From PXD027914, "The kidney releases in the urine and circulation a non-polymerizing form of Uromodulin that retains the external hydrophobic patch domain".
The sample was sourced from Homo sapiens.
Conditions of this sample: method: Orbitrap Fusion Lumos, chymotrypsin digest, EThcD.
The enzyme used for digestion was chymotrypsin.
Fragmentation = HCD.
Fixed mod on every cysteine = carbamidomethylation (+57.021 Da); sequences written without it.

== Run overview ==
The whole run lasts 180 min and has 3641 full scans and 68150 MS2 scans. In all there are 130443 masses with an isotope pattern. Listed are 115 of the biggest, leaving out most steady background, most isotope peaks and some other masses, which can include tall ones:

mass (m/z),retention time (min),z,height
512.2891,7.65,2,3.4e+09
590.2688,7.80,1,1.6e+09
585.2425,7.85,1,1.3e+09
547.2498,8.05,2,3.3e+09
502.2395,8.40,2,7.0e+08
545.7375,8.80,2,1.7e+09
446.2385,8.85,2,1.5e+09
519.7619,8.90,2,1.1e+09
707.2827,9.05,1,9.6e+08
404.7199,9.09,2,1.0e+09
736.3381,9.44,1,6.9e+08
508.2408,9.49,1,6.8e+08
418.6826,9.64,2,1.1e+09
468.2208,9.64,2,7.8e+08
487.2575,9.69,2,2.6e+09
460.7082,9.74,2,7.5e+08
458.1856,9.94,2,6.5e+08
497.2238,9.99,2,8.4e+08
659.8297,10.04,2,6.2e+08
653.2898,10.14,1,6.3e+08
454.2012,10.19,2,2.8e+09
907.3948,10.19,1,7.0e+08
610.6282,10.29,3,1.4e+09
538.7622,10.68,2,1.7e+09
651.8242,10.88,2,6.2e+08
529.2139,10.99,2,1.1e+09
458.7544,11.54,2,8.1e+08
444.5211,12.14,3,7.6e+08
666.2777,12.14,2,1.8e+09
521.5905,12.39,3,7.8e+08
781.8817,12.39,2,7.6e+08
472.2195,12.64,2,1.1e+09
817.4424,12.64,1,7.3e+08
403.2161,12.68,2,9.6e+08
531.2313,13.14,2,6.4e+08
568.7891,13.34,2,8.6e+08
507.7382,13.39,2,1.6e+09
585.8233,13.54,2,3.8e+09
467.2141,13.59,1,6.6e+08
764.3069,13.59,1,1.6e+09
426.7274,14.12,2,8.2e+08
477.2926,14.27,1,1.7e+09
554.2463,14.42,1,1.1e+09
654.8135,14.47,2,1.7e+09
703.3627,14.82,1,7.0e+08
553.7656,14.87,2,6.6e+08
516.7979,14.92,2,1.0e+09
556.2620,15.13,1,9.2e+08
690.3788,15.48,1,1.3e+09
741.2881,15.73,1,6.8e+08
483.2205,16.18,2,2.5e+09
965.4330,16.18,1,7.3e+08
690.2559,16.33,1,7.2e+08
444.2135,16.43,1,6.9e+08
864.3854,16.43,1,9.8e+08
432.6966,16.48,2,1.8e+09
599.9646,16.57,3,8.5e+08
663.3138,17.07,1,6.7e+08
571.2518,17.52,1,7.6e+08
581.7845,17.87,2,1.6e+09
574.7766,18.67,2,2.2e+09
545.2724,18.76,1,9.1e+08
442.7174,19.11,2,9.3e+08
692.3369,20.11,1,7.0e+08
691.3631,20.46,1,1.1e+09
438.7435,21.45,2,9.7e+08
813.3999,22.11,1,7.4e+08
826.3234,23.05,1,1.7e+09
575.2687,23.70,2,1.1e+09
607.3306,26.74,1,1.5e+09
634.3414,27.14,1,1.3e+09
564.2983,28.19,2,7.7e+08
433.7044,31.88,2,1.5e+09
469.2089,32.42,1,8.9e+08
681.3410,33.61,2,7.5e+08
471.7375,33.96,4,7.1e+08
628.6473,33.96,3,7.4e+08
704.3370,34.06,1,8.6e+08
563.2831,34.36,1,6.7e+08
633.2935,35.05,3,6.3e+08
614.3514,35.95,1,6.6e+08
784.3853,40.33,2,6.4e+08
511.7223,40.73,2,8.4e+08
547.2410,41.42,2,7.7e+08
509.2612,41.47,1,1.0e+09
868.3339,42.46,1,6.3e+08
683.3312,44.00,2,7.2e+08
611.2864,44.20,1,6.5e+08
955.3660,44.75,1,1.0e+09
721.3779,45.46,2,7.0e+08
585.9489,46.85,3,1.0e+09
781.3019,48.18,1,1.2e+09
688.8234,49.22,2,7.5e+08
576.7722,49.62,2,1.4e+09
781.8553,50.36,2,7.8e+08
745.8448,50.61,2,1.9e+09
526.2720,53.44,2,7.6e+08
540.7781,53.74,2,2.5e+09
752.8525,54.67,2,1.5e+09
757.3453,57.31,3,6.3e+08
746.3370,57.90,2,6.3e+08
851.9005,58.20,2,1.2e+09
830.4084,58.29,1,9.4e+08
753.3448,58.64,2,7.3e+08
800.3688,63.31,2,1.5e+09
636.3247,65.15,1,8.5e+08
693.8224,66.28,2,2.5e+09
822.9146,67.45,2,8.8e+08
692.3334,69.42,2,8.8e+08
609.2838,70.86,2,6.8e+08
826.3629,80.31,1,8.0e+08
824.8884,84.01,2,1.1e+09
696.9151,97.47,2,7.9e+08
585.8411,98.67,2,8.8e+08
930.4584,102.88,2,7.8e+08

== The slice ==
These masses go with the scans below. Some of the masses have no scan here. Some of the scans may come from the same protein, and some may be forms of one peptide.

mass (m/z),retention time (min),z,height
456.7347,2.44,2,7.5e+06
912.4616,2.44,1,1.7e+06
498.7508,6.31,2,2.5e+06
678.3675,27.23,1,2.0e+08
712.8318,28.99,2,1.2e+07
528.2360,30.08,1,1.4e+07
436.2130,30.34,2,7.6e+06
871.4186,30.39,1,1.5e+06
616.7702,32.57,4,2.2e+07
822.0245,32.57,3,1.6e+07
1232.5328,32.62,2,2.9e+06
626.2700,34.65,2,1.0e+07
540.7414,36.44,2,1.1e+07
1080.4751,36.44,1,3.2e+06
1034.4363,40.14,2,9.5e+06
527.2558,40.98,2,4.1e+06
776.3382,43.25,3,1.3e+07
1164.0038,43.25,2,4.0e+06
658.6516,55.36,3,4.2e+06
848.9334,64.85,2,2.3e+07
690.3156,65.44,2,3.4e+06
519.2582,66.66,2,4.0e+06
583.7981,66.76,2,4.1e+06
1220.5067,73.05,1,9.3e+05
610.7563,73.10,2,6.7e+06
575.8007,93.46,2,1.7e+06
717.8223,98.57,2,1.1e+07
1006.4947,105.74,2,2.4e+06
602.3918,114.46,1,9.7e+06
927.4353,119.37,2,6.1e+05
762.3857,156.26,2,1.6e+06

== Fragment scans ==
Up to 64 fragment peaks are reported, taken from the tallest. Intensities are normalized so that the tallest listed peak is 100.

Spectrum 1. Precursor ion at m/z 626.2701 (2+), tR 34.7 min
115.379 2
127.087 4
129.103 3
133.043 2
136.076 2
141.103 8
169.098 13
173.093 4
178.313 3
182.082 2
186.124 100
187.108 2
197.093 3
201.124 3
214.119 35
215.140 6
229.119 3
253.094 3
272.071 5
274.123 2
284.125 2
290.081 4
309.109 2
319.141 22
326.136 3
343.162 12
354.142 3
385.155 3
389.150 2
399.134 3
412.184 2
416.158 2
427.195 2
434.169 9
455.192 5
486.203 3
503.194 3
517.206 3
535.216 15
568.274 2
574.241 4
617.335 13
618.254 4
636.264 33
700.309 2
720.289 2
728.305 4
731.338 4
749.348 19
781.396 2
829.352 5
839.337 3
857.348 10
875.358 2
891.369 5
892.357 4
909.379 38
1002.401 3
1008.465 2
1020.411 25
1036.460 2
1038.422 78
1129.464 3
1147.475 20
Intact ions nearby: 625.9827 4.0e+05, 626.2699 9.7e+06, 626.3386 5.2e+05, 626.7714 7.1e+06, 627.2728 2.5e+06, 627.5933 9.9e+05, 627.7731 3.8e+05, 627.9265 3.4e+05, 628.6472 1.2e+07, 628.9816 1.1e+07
Sequences that fit:
1. NVECLTTDHY, probability 99%
Source protein: Ceruloplasmin (CP, P00450)
Labelled peaks:
ion	m/z
Imm-C(cam)	133.043
Imm-Y	136.076
y(1)	182.082
a(2)	186.124
b(2)-17	197.093
int VE-28	201.124
b(2)	214.119
int LT	215.140
int VE	229.119
int DH	253.094
int EC-18	272.071
int CL	274.123
int EC	290.081
y(2)	319.141
b(3)-17	326.136
b(3)	343.162
int TDH	354.142
int VEC	389.150
y(3)-18	416.158
y(3)	434.169
y(7)(2+)	455.192
b(4)	503.194
y(4)-18	517.206
y(4)	535.216
y(5)-18	618.254
y(5)	636.264
y(6)-18	731.338
y(6)	749.348
y(7)-18	891.369
y(7)	909.379
y(8)-18	1020.411
y(8)	1038.422

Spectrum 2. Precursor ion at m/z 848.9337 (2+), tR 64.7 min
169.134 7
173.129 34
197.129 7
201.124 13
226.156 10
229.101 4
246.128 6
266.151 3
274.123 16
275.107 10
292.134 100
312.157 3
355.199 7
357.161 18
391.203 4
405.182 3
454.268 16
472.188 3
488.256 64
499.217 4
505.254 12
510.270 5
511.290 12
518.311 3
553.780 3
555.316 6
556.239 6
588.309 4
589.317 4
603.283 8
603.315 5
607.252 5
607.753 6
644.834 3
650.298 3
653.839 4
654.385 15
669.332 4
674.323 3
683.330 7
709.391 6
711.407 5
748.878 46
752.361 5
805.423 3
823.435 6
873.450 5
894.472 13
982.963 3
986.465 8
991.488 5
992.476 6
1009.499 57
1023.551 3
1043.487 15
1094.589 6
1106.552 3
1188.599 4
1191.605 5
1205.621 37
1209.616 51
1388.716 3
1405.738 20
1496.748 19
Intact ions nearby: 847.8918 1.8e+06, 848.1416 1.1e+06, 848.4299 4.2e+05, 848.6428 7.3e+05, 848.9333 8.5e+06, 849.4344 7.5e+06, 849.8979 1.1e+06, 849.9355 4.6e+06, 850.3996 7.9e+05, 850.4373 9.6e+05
Sequences that fit:
1. TVPKEVGPTNADPVCL, probability 99%
Source protein: Ceruloplasmin (CP, P00450)
Labelled peaks:
ion	m/z
int VP-28	169.134
a(2)	173.129
int VP	197.129
b(2)	201.124
int PK	226.156
y(2)-18	274.123
y(2)	292.134
int DPV	312.157
int PKE	355.199
int PVC	357.161
y(3)	391.203
int VPKE	454.268
int DPVC	472.188
y(4)	488.256
int PTNAD	499.217
int PKEVG	511.290
b(5)	555.316
y(5)	603.283
b(13)-18(2+)	644.834
b(13)(2+)	653.839
b(6)	654.385
y(6)	674.323
b(7)	711.407
y(14)(2+)	748.878
y(9)	986.465
b(10)	1023.551
y(10)	1043.487
b(11)	1094.589
b(12)-18	1191.605
b(12)	1209.616
b(14)-17	1388.716
b(14)	1405.738
y(14)	1496.748

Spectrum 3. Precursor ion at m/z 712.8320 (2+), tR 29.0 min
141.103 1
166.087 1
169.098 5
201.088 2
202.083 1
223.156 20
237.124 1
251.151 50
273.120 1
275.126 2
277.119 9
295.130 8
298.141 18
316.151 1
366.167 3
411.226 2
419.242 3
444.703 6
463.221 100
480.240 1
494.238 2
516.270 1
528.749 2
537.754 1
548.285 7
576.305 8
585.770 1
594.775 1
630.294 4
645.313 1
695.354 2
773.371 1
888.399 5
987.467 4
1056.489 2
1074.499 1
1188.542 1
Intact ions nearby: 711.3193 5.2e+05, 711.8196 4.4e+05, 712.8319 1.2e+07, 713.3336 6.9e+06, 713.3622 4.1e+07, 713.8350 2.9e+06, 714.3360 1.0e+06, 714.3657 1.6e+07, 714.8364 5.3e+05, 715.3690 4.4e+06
Sequences that fit:
1. HHLQEQN[Deamidated]VSNAF, probability 90%
Source protein: Ceruloplasmin (CP, P00450)
Labelled peaks:
ion	m/z
y(1)	166.087
y(2)	237.124
b(2)	275.126
b(7)(2+)	444.703
b(8)(2+)	494.238
b(4)	516.270
b(9)-18(2+)	528.749
b(9)(2+)	537.754
b(10)-18(2+)	585.770
b(10)(2+)	594.775
b(11)(2+)	630.294
b(5)	645.313
b(6)	773.371
b(7)	888.399
b(8)	987.467
b(9)-18	1056.489
b(9)	1074.499
b(10)	1188.542

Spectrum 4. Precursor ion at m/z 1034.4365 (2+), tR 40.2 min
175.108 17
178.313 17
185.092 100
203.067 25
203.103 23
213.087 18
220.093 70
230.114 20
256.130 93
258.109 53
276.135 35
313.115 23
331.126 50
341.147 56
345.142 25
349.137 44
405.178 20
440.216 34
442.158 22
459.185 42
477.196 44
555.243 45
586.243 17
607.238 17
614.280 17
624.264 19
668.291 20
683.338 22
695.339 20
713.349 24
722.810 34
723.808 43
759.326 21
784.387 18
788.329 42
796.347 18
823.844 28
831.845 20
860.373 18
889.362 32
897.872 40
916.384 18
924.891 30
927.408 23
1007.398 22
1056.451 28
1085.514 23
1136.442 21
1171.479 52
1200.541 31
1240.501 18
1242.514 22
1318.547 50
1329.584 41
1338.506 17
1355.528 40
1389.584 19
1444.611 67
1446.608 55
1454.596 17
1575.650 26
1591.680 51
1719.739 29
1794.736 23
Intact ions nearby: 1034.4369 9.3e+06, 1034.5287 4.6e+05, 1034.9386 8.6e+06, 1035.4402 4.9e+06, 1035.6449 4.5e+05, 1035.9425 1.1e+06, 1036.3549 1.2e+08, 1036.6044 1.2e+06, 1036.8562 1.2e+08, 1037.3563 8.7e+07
Sequences that fit:
1. TTAPDQVDKEDEDFQESN, probability 99%
Source protein: Ceruloplasmin (CP, P00450)
Labelled peaks:
ion	m/z
a(2)	175.108
b(2)-18	185.092
y(2)-17	203.067
b(2)	203.103
int PD	213.087
y(2)	220.093
int QE-28	230.114
b(3)-18	256.130
int QE	258.109
int FQ	276.135
y(3)-18	331.126
int PDQ	341.147
int QES	345.142
y(3)	349.137
int FQE	405.178
int PDQV	440.216
y(4)-18	459.185
y(4)	477.196
int PDQVD	555.243
y(5)-17	607.238
b(6)	614.280
y(5)	624.264
int PDQVDK	683.338
b(7)-18	695.339
b(7)	713.349
b(13)(2+)	722.810
b(14)(2+)	796.347
b(15)(2+)	860.373
y(15)-17(2+)	889.362
y(15)(2+)	897.872
b(16)-17(2+)	916.384
b(16)(2+)	924.891
b(10)	1085.514
b(11)	1200.541
y(10)	1240.501
b(12)	1329.584
y(11)-17	1338.506
y(11)	1355.528
b(13)	1444.611
y(12)	1454.596
b(14)	1591.680
b(15)	1719.739
y(15)	1794.736

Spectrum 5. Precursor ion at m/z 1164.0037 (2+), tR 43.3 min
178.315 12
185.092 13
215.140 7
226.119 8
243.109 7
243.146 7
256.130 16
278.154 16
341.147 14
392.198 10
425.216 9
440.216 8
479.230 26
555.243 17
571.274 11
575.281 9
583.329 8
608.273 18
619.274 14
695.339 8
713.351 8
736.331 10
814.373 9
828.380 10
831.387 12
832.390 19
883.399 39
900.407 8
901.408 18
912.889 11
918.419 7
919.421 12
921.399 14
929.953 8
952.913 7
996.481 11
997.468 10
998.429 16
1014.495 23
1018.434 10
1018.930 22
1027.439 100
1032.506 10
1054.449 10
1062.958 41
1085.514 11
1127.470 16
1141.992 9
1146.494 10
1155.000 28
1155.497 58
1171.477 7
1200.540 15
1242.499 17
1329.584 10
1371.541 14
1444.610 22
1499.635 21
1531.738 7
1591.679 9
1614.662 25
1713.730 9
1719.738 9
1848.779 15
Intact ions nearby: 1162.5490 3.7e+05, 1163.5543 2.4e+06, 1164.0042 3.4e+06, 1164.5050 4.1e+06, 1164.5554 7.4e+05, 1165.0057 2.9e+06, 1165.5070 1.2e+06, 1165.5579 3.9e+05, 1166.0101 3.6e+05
Relative to scan 4, the neutral mass is about 259.13 Da heavier. Shared peaks include scan 4's b(7), b(10), b(11), b(12), b(13), b(14) and b(15). Moved by the same mass: that scan's y(2) to 479.230 (y(4) here), y(3) to 608.273 (y(5) here), y(4) to 736.331 (y(6) here), y(5) to 883.399 (y(7) here), y(10) to 1499.635 (y(12) here).
Sequences that fit:
1. TTAPDQVDKEDEDFQESNKM, probability 99%
Source protein: Ceruloplasmin (CP, P00450)
Labelled peaks:
ion	m/z
b(2)-18	185.092
int NK	243.146
b(3)-18	256.130
y(2)	278.154
int PDQ	341.147
y(3)	392.198
int PDQV	440.216
y(4)	479.230
int PDQVD	555.243
y(5)	608.273
b(7)-18	695.339
b(7)	713.351
y(6)	736.331
b(8)	828.380
y(7)	883.399
y(15)-17(2+)	912.889
y(15)(2+)	921.399
y(8)	998.429
y(17)-18(2+)	1018.434
y(17)-17(2+)	1018.930
y(17)(2+)	1027.439
y(18)-17(2+)	1054.449
y(18)(2+)	1062.958
b(10)	1085.514
y(9)	1127.470
prec-18(2+)	1155.000
prec-17(2+)	1155.497
b(11)	1200.540
y(10)	1242.499
b(12)	1329.584
y(11)	1371.541
b(13)	1444.610
y(12)	1499.635
b(14)	1591.679
y(13)	1614.662
y(14)	1713.730
b(15)	1719.738
b(16)	1848.779

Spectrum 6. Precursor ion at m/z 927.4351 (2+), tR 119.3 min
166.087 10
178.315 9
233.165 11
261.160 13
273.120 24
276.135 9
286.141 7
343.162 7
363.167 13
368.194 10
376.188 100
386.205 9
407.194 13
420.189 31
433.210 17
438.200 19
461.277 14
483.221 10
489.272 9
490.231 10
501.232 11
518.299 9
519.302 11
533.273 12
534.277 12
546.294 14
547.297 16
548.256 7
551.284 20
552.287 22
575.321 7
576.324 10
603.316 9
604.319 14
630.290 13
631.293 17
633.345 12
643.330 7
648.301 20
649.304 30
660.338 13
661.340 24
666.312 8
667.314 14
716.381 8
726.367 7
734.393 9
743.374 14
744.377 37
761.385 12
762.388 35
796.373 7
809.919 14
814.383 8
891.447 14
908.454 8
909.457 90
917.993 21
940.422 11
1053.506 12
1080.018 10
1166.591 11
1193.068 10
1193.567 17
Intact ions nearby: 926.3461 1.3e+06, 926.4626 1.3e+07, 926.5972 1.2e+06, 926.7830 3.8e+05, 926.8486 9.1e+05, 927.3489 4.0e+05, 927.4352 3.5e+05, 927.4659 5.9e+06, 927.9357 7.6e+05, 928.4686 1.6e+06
Sequences that fit:
1. DENESLLLEDNIRM[Oxidation]F, probability 50%
2. none of these, probability 50%
Source protein: Ceruloplasmin (CP, P00450), if the peptide is right
Labelled peaks:
ion	m/z
y(1)	166.087
y(7)	940.422
y(8)	1053.506
y(9)	1166.591

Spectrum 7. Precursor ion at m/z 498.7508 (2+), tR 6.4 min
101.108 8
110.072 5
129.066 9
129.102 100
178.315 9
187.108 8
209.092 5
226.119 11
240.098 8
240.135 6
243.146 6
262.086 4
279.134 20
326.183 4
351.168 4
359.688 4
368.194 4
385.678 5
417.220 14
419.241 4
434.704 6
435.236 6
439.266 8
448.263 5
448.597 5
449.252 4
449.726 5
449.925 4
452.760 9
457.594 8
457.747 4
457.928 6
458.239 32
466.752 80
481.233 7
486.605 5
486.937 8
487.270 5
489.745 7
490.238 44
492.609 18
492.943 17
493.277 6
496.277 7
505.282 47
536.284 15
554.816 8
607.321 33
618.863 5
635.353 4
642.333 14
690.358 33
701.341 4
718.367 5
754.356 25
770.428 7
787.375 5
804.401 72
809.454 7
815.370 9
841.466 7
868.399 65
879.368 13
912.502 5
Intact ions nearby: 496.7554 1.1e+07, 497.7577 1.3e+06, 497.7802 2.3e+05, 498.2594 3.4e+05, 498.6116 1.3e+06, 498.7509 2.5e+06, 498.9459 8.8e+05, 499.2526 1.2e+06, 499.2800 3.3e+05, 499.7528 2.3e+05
Sequences that fit:
1. KNM[Oxidation]ATRPY, probability 99%
Source protein: Ceruloplasmin (CP, P00450)
Labelled peaks:
ion	m/z
a(1)	101.108
b(2)-17	226.119
b(2)	243.146
y(2)	279.134
b(3)-64	326.183
b(6)(2+)	359.688
y(7)(2+)	434.704
y(3)	435.236
prec-64(2+)	466.752
prec-18(2+)	489.745
prec-17(2+)	490.238
y(4)	536.284
y(5)	607.321
y(6)-64	690.358
b(6)-17	701.341
b(6)	718.367
y(6)	754.356
y(7)-64	804.401
y(7)	868.399

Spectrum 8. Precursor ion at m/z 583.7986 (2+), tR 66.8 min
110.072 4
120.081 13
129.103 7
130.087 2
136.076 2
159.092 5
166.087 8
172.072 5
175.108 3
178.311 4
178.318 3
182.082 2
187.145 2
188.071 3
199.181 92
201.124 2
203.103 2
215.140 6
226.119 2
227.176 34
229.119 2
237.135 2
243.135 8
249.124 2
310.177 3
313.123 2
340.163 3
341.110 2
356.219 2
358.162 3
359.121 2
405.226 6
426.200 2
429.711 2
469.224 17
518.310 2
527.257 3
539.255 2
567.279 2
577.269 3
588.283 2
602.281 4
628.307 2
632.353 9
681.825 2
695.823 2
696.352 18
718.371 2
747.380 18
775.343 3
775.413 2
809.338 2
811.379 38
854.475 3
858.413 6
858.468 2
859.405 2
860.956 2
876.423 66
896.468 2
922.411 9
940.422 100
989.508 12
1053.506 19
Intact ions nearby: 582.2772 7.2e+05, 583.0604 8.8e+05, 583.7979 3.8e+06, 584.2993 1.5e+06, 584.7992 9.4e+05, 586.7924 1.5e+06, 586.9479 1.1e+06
Sequences that fit:
1. LLEDNIRM[Oxidation]F, probability 99%
Source protein: Ceruloplasmin (CP, P00450)
Labelled peaks:
ion	m/z
Imm-F	120.081
y(1)	166.087
a(2)	199.181
int LE-28	215.140
b(2)	227.176
int LE	243.135
y(2)-64	249.124
y(2)	313.123
y(5)-17(2+)	340.163
int EDN-18	341.110
b(3)	356.219
int LED	358.162
int EDN	359.121
y(3)-64	405.226
y(3)	469.224
y(4)-64	518.310
y(8)(2+)	527.257
b(5)-18	567.279
y(5)-64	632.353
y(5)	696.352
y(6)-64	747.380
y(6)	811.379
b(7)	854.475
y(7)-64	876.423
y(7)-18	922.411
y(7)	940.422
y(8)-64	989.508
y(8)	1053.506

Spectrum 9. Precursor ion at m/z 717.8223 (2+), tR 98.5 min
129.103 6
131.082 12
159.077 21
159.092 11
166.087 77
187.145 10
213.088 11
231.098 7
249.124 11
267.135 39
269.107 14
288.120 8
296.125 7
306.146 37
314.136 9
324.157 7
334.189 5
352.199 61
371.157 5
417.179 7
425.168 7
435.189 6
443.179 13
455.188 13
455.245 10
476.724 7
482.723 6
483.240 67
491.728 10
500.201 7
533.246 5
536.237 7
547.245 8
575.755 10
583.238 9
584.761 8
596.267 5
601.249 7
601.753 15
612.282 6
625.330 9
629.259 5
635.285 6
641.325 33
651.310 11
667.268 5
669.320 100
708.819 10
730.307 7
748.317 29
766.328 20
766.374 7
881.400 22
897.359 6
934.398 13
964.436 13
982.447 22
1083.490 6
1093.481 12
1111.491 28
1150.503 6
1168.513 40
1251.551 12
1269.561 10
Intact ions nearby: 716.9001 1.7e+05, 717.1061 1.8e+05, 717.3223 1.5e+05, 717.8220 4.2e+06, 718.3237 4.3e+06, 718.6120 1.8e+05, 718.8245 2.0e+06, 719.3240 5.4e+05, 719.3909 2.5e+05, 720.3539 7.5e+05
Sequences that fit:
1. TLHMWPDTEGTF, probability 99%
Source protein: Ceruloplasmin (CP, P00450)
Labelled peaks:
ion	m/z
int GT-28	131.082
int GT	159.077
Imm-W	159.092
y(1)	166.087
a(2)	187.145
int PD	213.088
int TE	231.098
y(2)-18	249.124
y(2)	267.135
int HM	269.107
int TEG	288.120
int PDT-18	296.125
y(3)-18	306.146
int PDT	314.136
y(3)	324.157
b(3)-18	334.189
b(3)	352.199
y(4)-18	435.189
int PDTE	443.179
int HMW	455.188
a(4)	455.245
b(8)-18(2+)	482.723
b(4)	483.240
b(8)(2+)	491.728
int PDTEG	500.201
y(5)-18	536.237
b(9)-18(2+)	547.245
b(10)-18(2+)	575.755
b(10)(2+)	584.761
int PDTEGT	601.249
y(10)-18(2+)	601.753
b(11)(2+)	635.285
a(5)	641.325
b(5)-18	651.310
b(5)	669.320
prec-18(2+)	708.819
y(7)-18	748.317
y(7)	766.328
b(6)	766.374
b(7)	881.400
y(8)-18	934.398
b(8)-18	964.436
b(8)	982.447
a(9)	1083.490
b(9)-18	1093.481
b(9)	1111.491
b(10)-18	1150.503
b(10)	1168.513
b(11)-18	1251.551
b(11)	1269.561

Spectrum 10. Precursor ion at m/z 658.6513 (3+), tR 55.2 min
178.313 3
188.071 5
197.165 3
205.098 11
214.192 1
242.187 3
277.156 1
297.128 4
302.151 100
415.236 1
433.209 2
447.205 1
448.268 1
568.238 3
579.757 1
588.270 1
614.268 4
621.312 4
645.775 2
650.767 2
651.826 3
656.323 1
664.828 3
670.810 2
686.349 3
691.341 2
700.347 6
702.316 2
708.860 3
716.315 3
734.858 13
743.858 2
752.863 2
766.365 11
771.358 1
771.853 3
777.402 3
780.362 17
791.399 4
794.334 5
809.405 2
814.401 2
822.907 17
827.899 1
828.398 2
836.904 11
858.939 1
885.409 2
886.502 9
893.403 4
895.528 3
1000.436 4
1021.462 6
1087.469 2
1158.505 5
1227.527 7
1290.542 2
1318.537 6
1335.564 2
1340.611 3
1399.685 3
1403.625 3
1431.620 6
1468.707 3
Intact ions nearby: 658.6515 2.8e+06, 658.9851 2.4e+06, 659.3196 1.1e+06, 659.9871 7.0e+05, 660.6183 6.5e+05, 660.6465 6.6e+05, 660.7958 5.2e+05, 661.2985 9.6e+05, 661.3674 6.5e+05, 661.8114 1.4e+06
Sequences that fit:
1. KIPERSGAGTEDSACIPW, probability 90%
Source protein: Ceruloplasmin (CP, P00450)
Labelled peaks:
ion	m/z
y(1)	205.098
a(2)	214.192
b(2)	242.187
y(2)	302.151
y(3)	415.236
b(12)(2+)	621.312
b(13)(2+)	664.828
b(14)-18(2+)	691.341
b(14)(2+)	700.347
b(15)-18(2+)	771.358
b(15)-17(2+)	771.853
b(15)(2+)	780.362
b(16)-18(2+)	827.899
b(16)-17(2+)	828.398
b(16)(2+)	836.904
b(14)	1399.685

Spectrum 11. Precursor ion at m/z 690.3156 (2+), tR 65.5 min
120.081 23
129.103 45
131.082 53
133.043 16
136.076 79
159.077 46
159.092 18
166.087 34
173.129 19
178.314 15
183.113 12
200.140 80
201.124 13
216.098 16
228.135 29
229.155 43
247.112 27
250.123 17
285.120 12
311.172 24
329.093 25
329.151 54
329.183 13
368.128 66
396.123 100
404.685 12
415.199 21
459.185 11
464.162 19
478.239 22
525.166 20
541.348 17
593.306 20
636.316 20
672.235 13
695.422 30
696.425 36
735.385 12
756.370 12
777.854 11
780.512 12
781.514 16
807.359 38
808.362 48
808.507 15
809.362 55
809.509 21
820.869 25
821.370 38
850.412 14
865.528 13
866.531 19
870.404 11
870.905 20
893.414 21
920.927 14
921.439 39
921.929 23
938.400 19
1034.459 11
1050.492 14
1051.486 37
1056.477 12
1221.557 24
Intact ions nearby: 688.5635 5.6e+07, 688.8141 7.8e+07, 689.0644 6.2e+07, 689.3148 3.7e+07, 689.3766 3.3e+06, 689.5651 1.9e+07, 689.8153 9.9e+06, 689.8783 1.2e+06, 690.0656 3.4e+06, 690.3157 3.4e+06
Sequences that fit:
1. SAGNEADVHGIYF, probability 99%
Source protein: Ceruloplasmin (CP, P00450)
Labelled peaks:
ion	m/z
Imm-F	120.081
a(2)	131.082
Imm-Y	136.076
b(2)	159.077
y(1)	166.087
b(3)	216.098
y(2)	329.151
b(5)	459.185
y(5)	636.316
y(6)	735.385
y(7)	850.412
b(10)	938.400
b(11)-17	1034.459
y(9)	1050.492
b(11)	1051.486
y(11)	1221.557

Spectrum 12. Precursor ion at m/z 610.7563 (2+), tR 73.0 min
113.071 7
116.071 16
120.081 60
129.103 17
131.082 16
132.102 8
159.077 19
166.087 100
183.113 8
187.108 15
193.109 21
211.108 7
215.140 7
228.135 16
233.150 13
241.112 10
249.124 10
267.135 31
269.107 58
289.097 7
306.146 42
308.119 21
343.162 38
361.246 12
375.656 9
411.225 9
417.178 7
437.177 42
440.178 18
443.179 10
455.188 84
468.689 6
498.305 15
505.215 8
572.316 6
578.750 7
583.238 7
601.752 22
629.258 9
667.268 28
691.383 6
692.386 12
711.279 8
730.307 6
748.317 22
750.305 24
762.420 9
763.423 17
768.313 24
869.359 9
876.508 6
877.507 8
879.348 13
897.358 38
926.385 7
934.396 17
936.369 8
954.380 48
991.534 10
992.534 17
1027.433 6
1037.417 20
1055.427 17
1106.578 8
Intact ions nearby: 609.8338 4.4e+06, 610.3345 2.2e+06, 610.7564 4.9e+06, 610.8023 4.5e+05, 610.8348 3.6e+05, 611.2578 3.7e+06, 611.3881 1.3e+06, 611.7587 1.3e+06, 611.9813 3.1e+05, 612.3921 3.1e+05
Against scan 9, the neutral mass is about 214.13 Da lighter. Recurring here: scan 9's y(1) and y(2). Shifted by that mass: scan 9's b(4) to 269.107 (b(2) here), b(5) to 455.188 (b(3) here), b(7) to 667.268 (b(5) here), b(8) to 768.313 (b(6) here), b(9) to 897.358 (b(7) here).
Sequences that fit:
1. HMWPDTEGTF, probability 99%
Source protein: Ceruloplasmin (CP, P00450)
Labelled peaks:
ion	m/z
Imm-F	120.081
int GT-28	131.082
int GT	159.077
y(1)	166.087
a(2)	241.112
y(2)-18	249.124
y(2)	267.135
b(2)	269.107
y(3)-18	306.146
b(6)-18(2+)	375.656
b(3)-18	437.177
b(7)-18(2+)	440.178
int PDTE	443.179
b(3)	455.188
b(8)-18(2+)	468.689
prec-18(2+)	601.752
b(5)	667.268
y(7)-18	748.317
b(6)-18	750.305
b(6)	768.313
a(7)	869.359
b(7)-18	879.348
b(7)	897.358
a(8)	926.385
y(8)-18	934.396
b(8)-18	936.369
b(8)	954.380
a(9)	1027.433
b(9)-18	1037.417
b(9)	1055.427
Probably co-isolated: LNDLAGCIKTL, 2+, precursor 609.33. Ions: y(1) 132.102, b(2) 228.135, y(2) 233.150, b(3) 343.162, y(3) 361.246, y(6) 691.383, y(7) 762.420

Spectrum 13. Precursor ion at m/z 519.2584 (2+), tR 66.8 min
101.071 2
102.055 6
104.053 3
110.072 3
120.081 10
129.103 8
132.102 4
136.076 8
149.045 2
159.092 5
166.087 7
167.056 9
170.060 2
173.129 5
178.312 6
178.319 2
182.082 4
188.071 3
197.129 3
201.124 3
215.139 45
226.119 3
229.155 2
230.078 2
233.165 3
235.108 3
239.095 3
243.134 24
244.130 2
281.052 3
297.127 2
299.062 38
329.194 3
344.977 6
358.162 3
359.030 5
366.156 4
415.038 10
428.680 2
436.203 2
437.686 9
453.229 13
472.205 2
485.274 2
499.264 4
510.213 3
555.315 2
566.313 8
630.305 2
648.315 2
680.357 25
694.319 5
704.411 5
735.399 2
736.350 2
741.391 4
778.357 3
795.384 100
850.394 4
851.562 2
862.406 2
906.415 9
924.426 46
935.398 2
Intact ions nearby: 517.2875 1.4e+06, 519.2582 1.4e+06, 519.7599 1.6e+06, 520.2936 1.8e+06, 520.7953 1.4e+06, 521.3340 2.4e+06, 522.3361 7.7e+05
Sequences that fit:
1. LEDNIRMF, probability 99%
Source protein: Ceruloplasmin (CP, P00450)
Labelled peaks:
ion	m/z
Imm-E	102.055
Imm-M	104.053
Imm-F	120.081
y(1)	166.087
a(2)	215.139
int DN	230.078
b(2)	243.134
y(2)	297.127
b(3)	358.162
y(3)-17	436.203
y(3)	453.229
b(4)	472.205
int DNIR	499.264
y(4)	566.313
y(5)	680.357
b(6)	741.391
y(6)-17	778.357
y(6)	795.384
y(7)-18	906.415
y(7)	924.426

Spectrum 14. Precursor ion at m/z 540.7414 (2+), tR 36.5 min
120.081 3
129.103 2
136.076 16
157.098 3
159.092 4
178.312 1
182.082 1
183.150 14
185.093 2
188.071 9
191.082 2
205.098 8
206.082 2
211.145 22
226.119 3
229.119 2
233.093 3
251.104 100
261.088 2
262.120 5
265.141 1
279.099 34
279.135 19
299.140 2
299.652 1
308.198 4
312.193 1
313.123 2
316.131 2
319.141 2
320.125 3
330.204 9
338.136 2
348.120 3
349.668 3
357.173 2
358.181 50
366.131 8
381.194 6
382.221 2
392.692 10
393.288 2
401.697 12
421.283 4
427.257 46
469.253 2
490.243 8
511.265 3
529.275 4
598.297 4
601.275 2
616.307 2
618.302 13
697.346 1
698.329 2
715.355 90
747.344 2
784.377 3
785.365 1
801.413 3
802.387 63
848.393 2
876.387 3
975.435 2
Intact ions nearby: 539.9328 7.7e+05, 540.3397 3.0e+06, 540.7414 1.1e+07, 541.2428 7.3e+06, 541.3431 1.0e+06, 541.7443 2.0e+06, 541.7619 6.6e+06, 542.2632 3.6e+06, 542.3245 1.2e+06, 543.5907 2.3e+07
Sequences that fit:
1. DYSPQREW, probability 99%
Source protein: Ceruloplasmin (CP, P00450)
Labelled peaks:
ion	m/z
Imm-Y	136.076
int SP-28	157.098
Imm-W	159.092
int SP	185.093
y(1)	205.098
int PQ	226.119
a(2)	251.104
b(2)-18	261.088
b(2)	279.099
y(2)-18	316.131
a(3)	338.136
b(3)-18	348.120
y(5)-17(2+)	349.668
y(5)(2+)	358.181
b(3)	366.131
int PQR	382.221
y(6)-18(2+)	392.692
y(6)(2+)	401.697
int SPQR	469.253
y(3)	490.243
int PQRE	511.265
y(4)-17	601.275
y(4)	618.302
y(5)-18	697.346
y(5)-17	698.329
y(5)	715.355
b(6)	747.344
y(6)-18	784.377
y(6)-17	785.365
y(6)	802.387
a(7)	848.393
b(7)	876.387

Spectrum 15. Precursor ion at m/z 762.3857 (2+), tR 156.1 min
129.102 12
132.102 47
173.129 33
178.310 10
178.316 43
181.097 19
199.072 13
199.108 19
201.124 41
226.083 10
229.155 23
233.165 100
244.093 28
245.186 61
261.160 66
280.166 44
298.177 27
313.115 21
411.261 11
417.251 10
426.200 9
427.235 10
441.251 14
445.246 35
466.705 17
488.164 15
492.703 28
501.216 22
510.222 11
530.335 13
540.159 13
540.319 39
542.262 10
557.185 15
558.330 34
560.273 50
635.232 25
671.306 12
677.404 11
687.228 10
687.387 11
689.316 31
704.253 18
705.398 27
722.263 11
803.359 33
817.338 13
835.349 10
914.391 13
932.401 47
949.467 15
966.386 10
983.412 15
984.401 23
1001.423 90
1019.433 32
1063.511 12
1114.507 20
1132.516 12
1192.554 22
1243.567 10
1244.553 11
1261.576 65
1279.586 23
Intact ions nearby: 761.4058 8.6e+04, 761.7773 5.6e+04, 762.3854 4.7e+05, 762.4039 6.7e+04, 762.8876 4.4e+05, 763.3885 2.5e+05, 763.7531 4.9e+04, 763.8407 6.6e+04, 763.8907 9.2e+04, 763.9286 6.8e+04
Sequences that fit:
1. LFPTVFDENESLL, probability 99%
Source protein: Ceruloplasmin (CP, P00450)
Labelled peaks:
ion	m/z
y(1)	132.102
a(2)	233.165
y(2)	245.186
b(2)	261.160
int PTV-18	280.166
int PTV	298.177
b(4)-18	441.251
int FPTV	445.246
int DENE	488.164
a(5)	530.335
b(5)-18	540.319
b(5)	558.330
int PTVFD	560.273
a(6)	677.404
b(6)-18	687.387
int PTVFDE	689.316
b(6)	705.398
b(8)	949.467
b(9)	1063.511
b(10)	1192.554
b(11)-18	1261.576
b(11)	1279.586

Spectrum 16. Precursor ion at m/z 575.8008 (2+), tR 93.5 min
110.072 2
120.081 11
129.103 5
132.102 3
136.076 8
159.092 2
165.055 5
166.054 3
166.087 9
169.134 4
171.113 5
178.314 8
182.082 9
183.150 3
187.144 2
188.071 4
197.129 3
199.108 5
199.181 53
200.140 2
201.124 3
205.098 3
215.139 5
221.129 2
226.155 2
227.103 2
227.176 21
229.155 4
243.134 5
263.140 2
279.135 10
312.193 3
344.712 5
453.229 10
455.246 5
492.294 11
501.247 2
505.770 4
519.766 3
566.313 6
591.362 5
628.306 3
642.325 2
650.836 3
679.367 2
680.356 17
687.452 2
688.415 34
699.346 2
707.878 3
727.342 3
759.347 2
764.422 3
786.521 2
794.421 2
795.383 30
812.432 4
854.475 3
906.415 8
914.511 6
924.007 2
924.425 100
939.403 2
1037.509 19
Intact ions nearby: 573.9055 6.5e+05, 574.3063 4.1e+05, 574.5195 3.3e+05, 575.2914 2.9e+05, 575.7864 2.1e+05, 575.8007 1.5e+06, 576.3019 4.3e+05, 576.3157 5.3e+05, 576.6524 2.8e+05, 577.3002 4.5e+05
Against scan 8, the neutral mass is about 16.00 Da lighter. Recurring here: that scan's b(2), b(7) and y(1). Moved by the same mass: scan 8's y(3) to 453.229, y(5) to 680.356, y(6) to 795.383, y(7) to 924.425, y(8) to 1037.509.
Sequences that fit:
1. LLEDNIRMF, probability 99%
Source protein: Ceruloplasmin (CP, P00450)
Labelled peaks:
ion	m/z
Imm-F	120.081
y(1)	166.087
a(2)	199.181
int LE-28	215.139
b(2)	227.176
int LE	243.134
y(3)	453.229
y(4)	566.313
y(5)	680.356
y(6)	795.383
b(7)	854.475
y(7)-18	906.415
y(7)	924.425
y(8)	1037.509

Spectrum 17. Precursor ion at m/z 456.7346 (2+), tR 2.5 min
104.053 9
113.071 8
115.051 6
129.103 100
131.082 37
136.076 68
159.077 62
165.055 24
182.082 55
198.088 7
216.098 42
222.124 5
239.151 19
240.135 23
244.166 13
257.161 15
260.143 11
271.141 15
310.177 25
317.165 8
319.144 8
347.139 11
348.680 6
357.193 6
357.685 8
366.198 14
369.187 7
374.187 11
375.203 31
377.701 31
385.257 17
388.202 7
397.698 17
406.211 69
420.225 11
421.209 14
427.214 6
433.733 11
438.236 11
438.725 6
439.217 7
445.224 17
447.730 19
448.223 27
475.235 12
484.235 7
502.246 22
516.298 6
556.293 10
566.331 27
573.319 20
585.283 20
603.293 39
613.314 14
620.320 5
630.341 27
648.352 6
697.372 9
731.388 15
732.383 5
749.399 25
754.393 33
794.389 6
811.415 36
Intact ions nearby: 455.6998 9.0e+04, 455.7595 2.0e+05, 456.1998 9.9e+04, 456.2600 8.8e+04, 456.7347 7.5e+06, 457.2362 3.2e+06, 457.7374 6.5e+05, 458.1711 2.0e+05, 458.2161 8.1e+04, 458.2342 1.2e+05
Sequences that fit:
1. TGGMKQKY, probability 99%
Source protein: Ceruloplasmin (CP, P00450)
Labelled peaks:
ion	m/z
Imm-M	104.053
int GG	115.051
a(2)	131.082
Imm-Y	136.076
b(2)	159.077
y(1)	182.082
b(3)-18	198.088
b(3)	216.098
int KQ	257.161
int MK	260.143
y(2)	310.177
int GMK	317.165
a(4)	319.144
b(4)	347.139
b(7)-18(2+)	357.193
b(7)-17(2+)	357.685
b(7)(2+)	366.198
y(6)-17(2+)	369.187
int GGMK	374.187
y(6)(2+)	377.701
int KQK	385.257
int MKQ	388.202
y(7)-17(2+)	397.698
y(7)(2+)	406.211
y(3)-18	420.225
y(3)-17	421.209
y(3)	438.236
int GMKQ	445.224
prec-18(2+)	447.730
prec-17(2+)	448.223
b(5)	475.235
int MKQK	516.298
y(4)	566.331
b(6)-18	585.283
b(6)	603.293
y(5)	697.372
b(7)	731.388
y(6)	754.393
y(7)-17	794.389
y(7)	811.415

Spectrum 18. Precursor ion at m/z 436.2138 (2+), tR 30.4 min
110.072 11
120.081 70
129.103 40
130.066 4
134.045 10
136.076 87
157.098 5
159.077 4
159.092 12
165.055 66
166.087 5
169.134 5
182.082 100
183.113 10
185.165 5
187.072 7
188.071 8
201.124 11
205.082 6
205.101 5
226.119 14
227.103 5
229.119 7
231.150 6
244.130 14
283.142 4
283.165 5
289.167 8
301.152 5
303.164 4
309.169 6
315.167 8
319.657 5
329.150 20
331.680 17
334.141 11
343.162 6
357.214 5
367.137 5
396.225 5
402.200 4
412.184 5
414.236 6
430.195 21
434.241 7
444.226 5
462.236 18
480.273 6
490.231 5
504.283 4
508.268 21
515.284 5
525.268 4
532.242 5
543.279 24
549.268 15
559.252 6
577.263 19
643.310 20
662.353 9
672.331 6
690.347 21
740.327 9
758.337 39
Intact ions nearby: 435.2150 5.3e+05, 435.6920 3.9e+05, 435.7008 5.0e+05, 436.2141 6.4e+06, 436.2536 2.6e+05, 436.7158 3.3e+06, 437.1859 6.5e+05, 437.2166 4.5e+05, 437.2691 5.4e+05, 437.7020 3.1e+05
Sequences that fit:
1. LDKGEFY, probability 95%
Source protein: Ceruloplasmin (CP, P00450)
Labelled peaks:
ion	m/z
Imm-F	120.081
Imm-Y	136.076
int GE-28	159.077
y(1)	182.082
int GE	187.072
a(2)	201.124
b(2)	229.119
int DK	244.130
int DKG	301.152
int KGE	315.167
y(2)	329.150
int GEF	334.141
b(3)	357.214
b(4)-18	396.225
b(4)	414.236
int DKGE	430.195
int KGEF	462.236
a(5)	515.284
b(5)-18	525.268
b(5)	543.279
y(5)	643.310
a(6)	662.353
b(6)-18	672.331
b(6)	690.347
y(6)-18	740.327
y(6)	758.337

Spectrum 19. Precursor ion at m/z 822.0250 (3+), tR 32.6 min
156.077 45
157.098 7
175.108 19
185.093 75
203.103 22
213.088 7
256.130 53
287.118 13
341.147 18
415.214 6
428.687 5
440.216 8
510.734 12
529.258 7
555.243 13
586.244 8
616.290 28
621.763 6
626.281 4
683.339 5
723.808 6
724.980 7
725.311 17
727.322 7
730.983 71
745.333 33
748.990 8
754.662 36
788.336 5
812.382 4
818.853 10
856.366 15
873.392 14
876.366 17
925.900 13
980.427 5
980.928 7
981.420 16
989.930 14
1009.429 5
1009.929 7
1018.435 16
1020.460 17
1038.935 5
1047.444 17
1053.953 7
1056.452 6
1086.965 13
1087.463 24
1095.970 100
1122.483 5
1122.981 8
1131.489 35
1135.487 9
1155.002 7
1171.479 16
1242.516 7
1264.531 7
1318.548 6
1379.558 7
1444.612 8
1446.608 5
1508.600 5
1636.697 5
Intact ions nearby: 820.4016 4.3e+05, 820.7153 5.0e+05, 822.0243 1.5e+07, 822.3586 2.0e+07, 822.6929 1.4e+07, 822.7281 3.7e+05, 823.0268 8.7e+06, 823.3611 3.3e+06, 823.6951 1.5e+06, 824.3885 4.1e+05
Compared with scan 5, the neutral mass is about 137.06 Da heavier. Shared peaks include scan 5's b(13). Shifted by that mass: that scan's y(2) to 415.214 (y(3) here), y(3) to 529.258 (y(4) here), y(4) to 616.290 (y(5) here), y(5) to 745.333 (y(6) here), y(6) to 873.392 (y(7) here).
Sequences that fit:
1. TTAPDQVDKEDEDFQESNKMH, probability 99%
Source protein: Ceruloplasmin (CP, P00450)
Labelled peaks:
ion	m/z
y(1)	156.077
a(2)	175.108
b(2)-18	185.093
b(2)	203.103
int PD	213.088
b(3)-18	256.130
y(2)	287.118
int PDQ	341.147
y(3)	415.214
y(7)-17(2+)	428.687
int PDQV	440.216
y(8)(2+)	510.734
y(4)	529.258
int PDQVD	555.243
y(5)	616.290
int PDQVDK	683.339
y(6)-18	727.322
y(18)(3+)	730.983
y(6)	745.333
y(19)(3+)	754.662
y(13)(2+)	818.853
y(7)-17	856.366
y(7)	873.392
y(14)(2+)	876.366
y(15)(2+)	925.900
y(16)-18(2+)	980.928
y(16)-17(2+)	981.420
y(16)(2+)	989.930
y(8)	1020.460
y(17)-17(2+)	1038.935
y(17)(2+)	1047.444
y(18)-18(2+)	1086.965
y(18)-17(2+)	1087.463
y(18)(2+)	1095.970
y(19)-18(2+)	1122.483
y(19)-17(2+)	1122.981
y(19)(2+)	1131.489
y(9)	1135.487
b(20)(2+)	1155.002
y(10)	1264.531
y(11)	1379.558
b(13)	1444.612
y(12)	1508.600
y(13)	1636.697

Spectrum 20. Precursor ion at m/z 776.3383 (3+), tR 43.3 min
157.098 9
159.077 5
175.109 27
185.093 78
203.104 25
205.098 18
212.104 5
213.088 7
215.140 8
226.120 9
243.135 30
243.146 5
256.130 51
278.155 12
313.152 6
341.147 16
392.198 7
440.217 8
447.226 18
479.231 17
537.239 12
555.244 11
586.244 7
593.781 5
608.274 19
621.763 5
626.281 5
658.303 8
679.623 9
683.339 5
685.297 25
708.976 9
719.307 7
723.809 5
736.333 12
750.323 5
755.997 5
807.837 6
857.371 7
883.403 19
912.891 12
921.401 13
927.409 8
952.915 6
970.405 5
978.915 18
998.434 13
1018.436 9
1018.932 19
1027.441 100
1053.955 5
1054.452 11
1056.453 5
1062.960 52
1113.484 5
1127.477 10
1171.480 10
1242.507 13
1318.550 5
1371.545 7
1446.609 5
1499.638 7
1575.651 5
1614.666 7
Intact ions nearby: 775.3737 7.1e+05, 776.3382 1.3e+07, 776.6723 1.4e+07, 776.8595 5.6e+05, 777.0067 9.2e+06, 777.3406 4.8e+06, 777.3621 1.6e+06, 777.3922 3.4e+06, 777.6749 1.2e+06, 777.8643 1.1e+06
The same neutral mass as scan 5, at another charge and at about the same time. Shared peaks include scan 5's y(9), y(10), y(11), y(12), y(13), y(15)(2+), y(17)(2+) and y(18)(2+).
Sequences that fit:
1. TTAPDQVDKEDEDFQESNKM, probability 99%
Source protein: Ceruloplasmin (CP, P00450)
Labelled peaks:
ion	m/z
a(2)	175.109
b(2)-18	185.093
b(2)	203.104
int PD	213.088
int NK	243.146
b(3)-18	256.130
y(2)	278.155
int PDQ	341.147
y(3)	392.198
int PDQV	440.217
y(4)	479.231
int PDQVD	555.244
y(5)	608.274
int PDQVDK	683.339
y(17)(3+)	685.297
y(18)(3+)	708.976
y(6)-17	719.307
y(6)	736.333
y(12)(2+)	750.323
y(13)(2+)	807.837
y(14)(2+)	857.371
y(7)	883.403
y(15)-17(2+)	912.891
y(15)(2+)	921.401
y(16)-17(2+)	970.405
y(16)(2+)	978.915
y(8)	998.434
y(17)-18(2+)	1018.436
y(17)-17(2+)	1018.932
y(17)(2+)	1027.441
y(18)-18(2+)	1053.955
y(18)-17(2+)	1054.452
y(18)(2+)	1062.960
y(19)(2+)	1113.484
y(9)	1127.477
y(10)	1242.507
y(11)	1371.545
y(12)	1499.638
y(13)	1614.666

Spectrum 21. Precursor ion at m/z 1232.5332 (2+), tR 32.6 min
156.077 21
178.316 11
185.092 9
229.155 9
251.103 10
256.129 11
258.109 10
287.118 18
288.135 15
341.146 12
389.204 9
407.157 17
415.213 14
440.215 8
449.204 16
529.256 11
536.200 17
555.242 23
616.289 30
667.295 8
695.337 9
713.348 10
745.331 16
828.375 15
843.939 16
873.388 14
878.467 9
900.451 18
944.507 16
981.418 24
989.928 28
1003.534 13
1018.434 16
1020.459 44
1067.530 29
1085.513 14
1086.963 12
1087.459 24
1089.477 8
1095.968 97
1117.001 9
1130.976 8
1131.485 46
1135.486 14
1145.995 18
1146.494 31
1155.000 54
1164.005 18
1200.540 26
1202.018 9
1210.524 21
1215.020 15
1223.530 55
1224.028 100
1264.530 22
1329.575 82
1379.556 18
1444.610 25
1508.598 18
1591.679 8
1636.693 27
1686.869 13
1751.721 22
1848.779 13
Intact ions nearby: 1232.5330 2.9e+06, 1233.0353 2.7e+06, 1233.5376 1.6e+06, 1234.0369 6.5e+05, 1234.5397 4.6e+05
The same neutral mass as scan 19, at another charge and at about the same time. Shared peaks include that scan's y(9), y(10), y(11), y(12), y(13), y(16)(2+), y(18)(2+) and y(19)(2+).
Sequences that fit:
1. TTAPDQVDKEDEDFQESNKMH, probability 99%
Source protein: Ceruloplasmin (CP, P00450)
Labelled peaks:
ion	m/z
y(1)	156.077
b(2)-18	185.092
b(3)-18	256.129
int QE	258.109
y(2)	287.118
int PDQ	341.146
y(3)	415.213
int PDQV	440.215
y(4)	529.256
int PDQVD	555.242
y(5)	616.289
b(7)-18	695.337
b(7)	713.348
y(6)	745.331
b(8)	828.375
y(7)	873.388
y(16)-17(2+)	981.418
y(16)(2+)	989.928
y(8)	1020.459
b(10)	1085.513
y(18)-18(2+)	1086.963
y(18)-17(2+)	1087.459
b(19)(2+)	1089.477
y(18)(2+)	1095.968
y(19)(2+)	1131.485
y(9)	1135.486
b(20)-18(2+)	1145.995
b(20)-17(2+)	1146.494
b(20)(2+)	1155.000
b(11)	1200.540
prec-18(2+)	1223.530
prec-17(2+)	1224.028
y(10)	1264.530
b(12)	1329.575
y(11)	1379.556
b(13)	1444.610
y(12)	1508.598
b(14)	1591.679
y(13)	1636.693
y(14)	1751.721
b(16)	1848.779

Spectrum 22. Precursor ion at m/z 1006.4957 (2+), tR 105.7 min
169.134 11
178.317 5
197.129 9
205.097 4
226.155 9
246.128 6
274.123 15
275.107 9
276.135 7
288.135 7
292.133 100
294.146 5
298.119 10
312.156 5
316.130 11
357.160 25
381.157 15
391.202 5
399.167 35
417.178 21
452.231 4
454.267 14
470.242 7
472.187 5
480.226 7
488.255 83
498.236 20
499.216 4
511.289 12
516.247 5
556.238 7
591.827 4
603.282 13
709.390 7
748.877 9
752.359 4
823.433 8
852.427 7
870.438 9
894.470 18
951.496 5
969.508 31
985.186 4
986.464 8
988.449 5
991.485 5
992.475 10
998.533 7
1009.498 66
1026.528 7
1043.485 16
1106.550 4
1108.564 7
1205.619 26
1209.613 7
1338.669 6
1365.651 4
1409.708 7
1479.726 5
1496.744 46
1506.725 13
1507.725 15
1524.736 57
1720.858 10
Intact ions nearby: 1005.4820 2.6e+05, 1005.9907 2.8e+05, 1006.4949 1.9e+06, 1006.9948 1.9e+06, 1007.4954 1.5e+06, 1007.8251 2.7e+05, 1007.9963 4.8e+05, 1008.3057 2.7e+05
Relative to scan 2, the neutral mass is about 315.12 Da heavier. Recurring here: that scan's y(2), y(3), y(4), y(5), y(9), y(10), y(14) and y(14)(2+). Shifted by that mass: scan 2's b(2) to 516.247 (b(4) here), b(5) to 870.438 (b(7) here), b(6) to 969.508 (b(8) here), b(7) to 1026.528 (b(9) here), b(10) to 1338.669 (b(12) here).
Sequences that fit:
1. EWTVPKEVGPTNADPVCL, probability 99%
Source protein: Ceruloplasmin (CP, P00450)
Labelled peaks:
ion	m/z
int VP-28	169.134
int VP	197.129
int PK	226.155
y(2)-18	274.123
a(2)	288.135
y(2)	292.133
b(2)-18	298.119
int DPV	312.156
b(2)	316.130
int PVC	357.160
y(3)	391.202
b(3)-18	399.167
b(3)	417.178
int VPKE	454.267
y(4)-18	470.242
int DPVC	472.187
y(4)	488.255
b(4)-18	498.236
int PTNAD	499.216
int PKEVG	511.289
b(4)	516.247
y(5)	603.282
y(14)(2+)	748.877
b(7)-18	852.427
b(7)	870.438
b(8)-18	951.496
b(8)	969.508
y(9)	986.464
a(9)	998.533
b(9)-17	1009.498
b(9)	1026.528
y(10)	1043.485
b(10)-17	1106.550
b(12)	1338.669
b(13)	1409.708
y(14)-17	1479.726
y(14)	1496.744
b(14)-18	1506.725
b(14)-18 13C	1507.725
b(14)	1524.736
b(16)	1720.858

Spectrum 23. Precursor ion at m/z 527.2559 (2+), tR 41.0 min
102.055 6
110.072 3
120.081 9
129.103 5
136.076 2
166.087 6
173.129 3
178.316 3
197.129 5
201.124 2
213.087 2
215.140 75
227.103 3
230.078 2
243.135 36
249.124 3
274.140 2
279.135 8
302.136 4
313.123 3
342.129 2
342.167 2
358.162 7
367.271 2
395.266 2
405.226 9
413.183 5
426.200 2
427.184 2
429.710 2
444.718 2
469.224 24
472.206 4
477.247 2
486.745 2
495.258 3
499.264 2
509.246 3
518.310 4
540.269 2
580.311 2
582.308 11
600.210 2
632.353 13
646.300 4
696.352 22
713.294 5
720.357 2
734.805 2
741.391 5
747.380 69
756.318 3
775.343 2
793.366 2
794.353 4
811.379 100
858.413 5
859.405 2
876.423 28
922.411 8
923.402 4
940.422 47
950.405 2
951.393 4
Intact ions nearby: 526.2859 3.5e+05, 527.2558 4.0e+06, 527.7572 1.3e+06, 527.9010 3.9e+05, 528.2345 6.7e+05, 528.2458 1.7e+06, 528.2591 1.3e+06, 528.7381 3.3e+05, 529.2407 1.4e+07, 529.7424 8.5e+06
Compared with scan 13, the neutral mass is about 15.99 Da heavier. The peaks in common include scan 13's b(2), b(3), b(4), b(6) and y(1). Shifted by that mass: that scan's y(2) to 313.123, y(3) to 469.224, y(4) to 582.308, y(5) to 696.352, y(6) to 811.379.
Sequences that fit:
1. LEDNIRM[Oxidation]F, probability 99%
Source protein: Ceruloplasmin (CP, P00450)
Labelled peaks:
ion	m/z
Imm-E	102.055
Imm-F	120.081
y(1)	166.087
a(2)	215.140
int DN	230.078
b(2)	243.135
y(2)-64	249.124
y(2)	313.123
b(3)	358.162
y(3)-64	405.226
b(7)(2+)	444.718
y(3)	469.224
b(4)	472.206
prec-64(2+)	495.258
int DNIR	499.264
y(4)-64	518.310
y(4)	582.308
y(5)-64	632.353
y(5)	696.352
b(6)	741.391
y(6)-64	747.380
y(6)-18	793.366
y(6)-17	794.353
y(6)	811.379
y(7)-64	876.423
y(7)-18	922.411
y(7)-17	923.402
y(7)	940.422

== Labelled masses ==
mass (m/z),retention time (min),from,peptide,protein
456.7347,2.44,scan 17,TGGMKQKY,CP
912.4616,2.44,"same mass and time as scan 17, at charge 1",TGGMKQKY,CP
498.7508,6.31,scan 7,KNM[Oxidation]ATRPY,CP
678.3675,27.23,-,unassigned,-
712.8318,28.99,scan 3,HHLQEQN[Deamidated]VSNAF,CP
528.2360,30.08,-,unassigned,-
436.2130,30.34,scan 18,LDKGEFY,CP
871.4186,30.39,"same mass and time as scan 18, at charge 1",LDKGEFY,CP
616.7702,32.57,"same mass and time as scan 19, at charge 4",TTAPDQVDKEDEDFQESNKMH,CP
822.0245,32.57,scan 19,TTAPDQVDKEDEDFQESNKMH,CP
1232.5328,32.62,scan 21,TTAPDQVDKEDEDFQESNKMH,CP
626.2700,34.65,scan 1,NVECLTTDHY,CP
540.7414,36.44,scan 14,DYSPQREW,CP
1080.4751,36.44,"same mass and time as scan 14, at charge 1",DYSPQREW,CP
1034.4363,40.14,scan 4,TTAPDQVDKEDEDFQESN,CP
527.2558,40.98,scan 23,LEDNIRM[Oxidation]F,CP
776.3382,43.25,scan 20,TTAPDQVDKEDEDFQESNKM,CP
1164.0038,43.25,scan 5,TTAPDQVDKEDEDFQESNKM,CP
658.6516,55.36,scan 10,KIPERSGAGTEDSACIPW,CP
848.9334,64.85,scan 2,TVPKEVGPTNADPVCL,CP
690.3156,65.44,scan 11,SAGNEADVHGIYF,CP
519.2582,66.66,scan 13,LEDNIRMF,CP
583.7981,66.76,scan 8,LLEDNIRM[Oxidation]F,CP
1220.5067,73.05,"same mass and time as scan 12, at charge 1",HMWPDTEGTF,CP
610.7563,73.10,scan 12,HMWPDTEGTF,CP
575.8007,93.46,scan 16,LLEDNIRMF,CP
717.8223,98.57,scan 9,TLHMWPDTEGTF,CP
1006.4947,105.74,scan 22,EWTVPKEVGPTNADPVCL,CP
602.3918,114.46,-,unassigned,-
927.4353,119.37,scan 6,DENESLLLEDNIRM[Oxidation]F (only a guess),"CP, if the peptide is right"
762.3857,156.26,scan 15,LFPTVFDENESLL,CP

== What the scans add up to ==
- Scans 1, 2, 3, 4, 5, 7, 8, 9, 10, 11, 12, 13, 14, 15, 16, 17, 18, 19, 20, 21, 22 and 23: 18 peptides of Ceruloplasmin (CP, P00450). These scans cover residues 518-535, 580-621, 648-660, 684-713, 744-751, 756-774, 825-832 and 860-877 of its 1065 residues. Scan 6 may belong here too.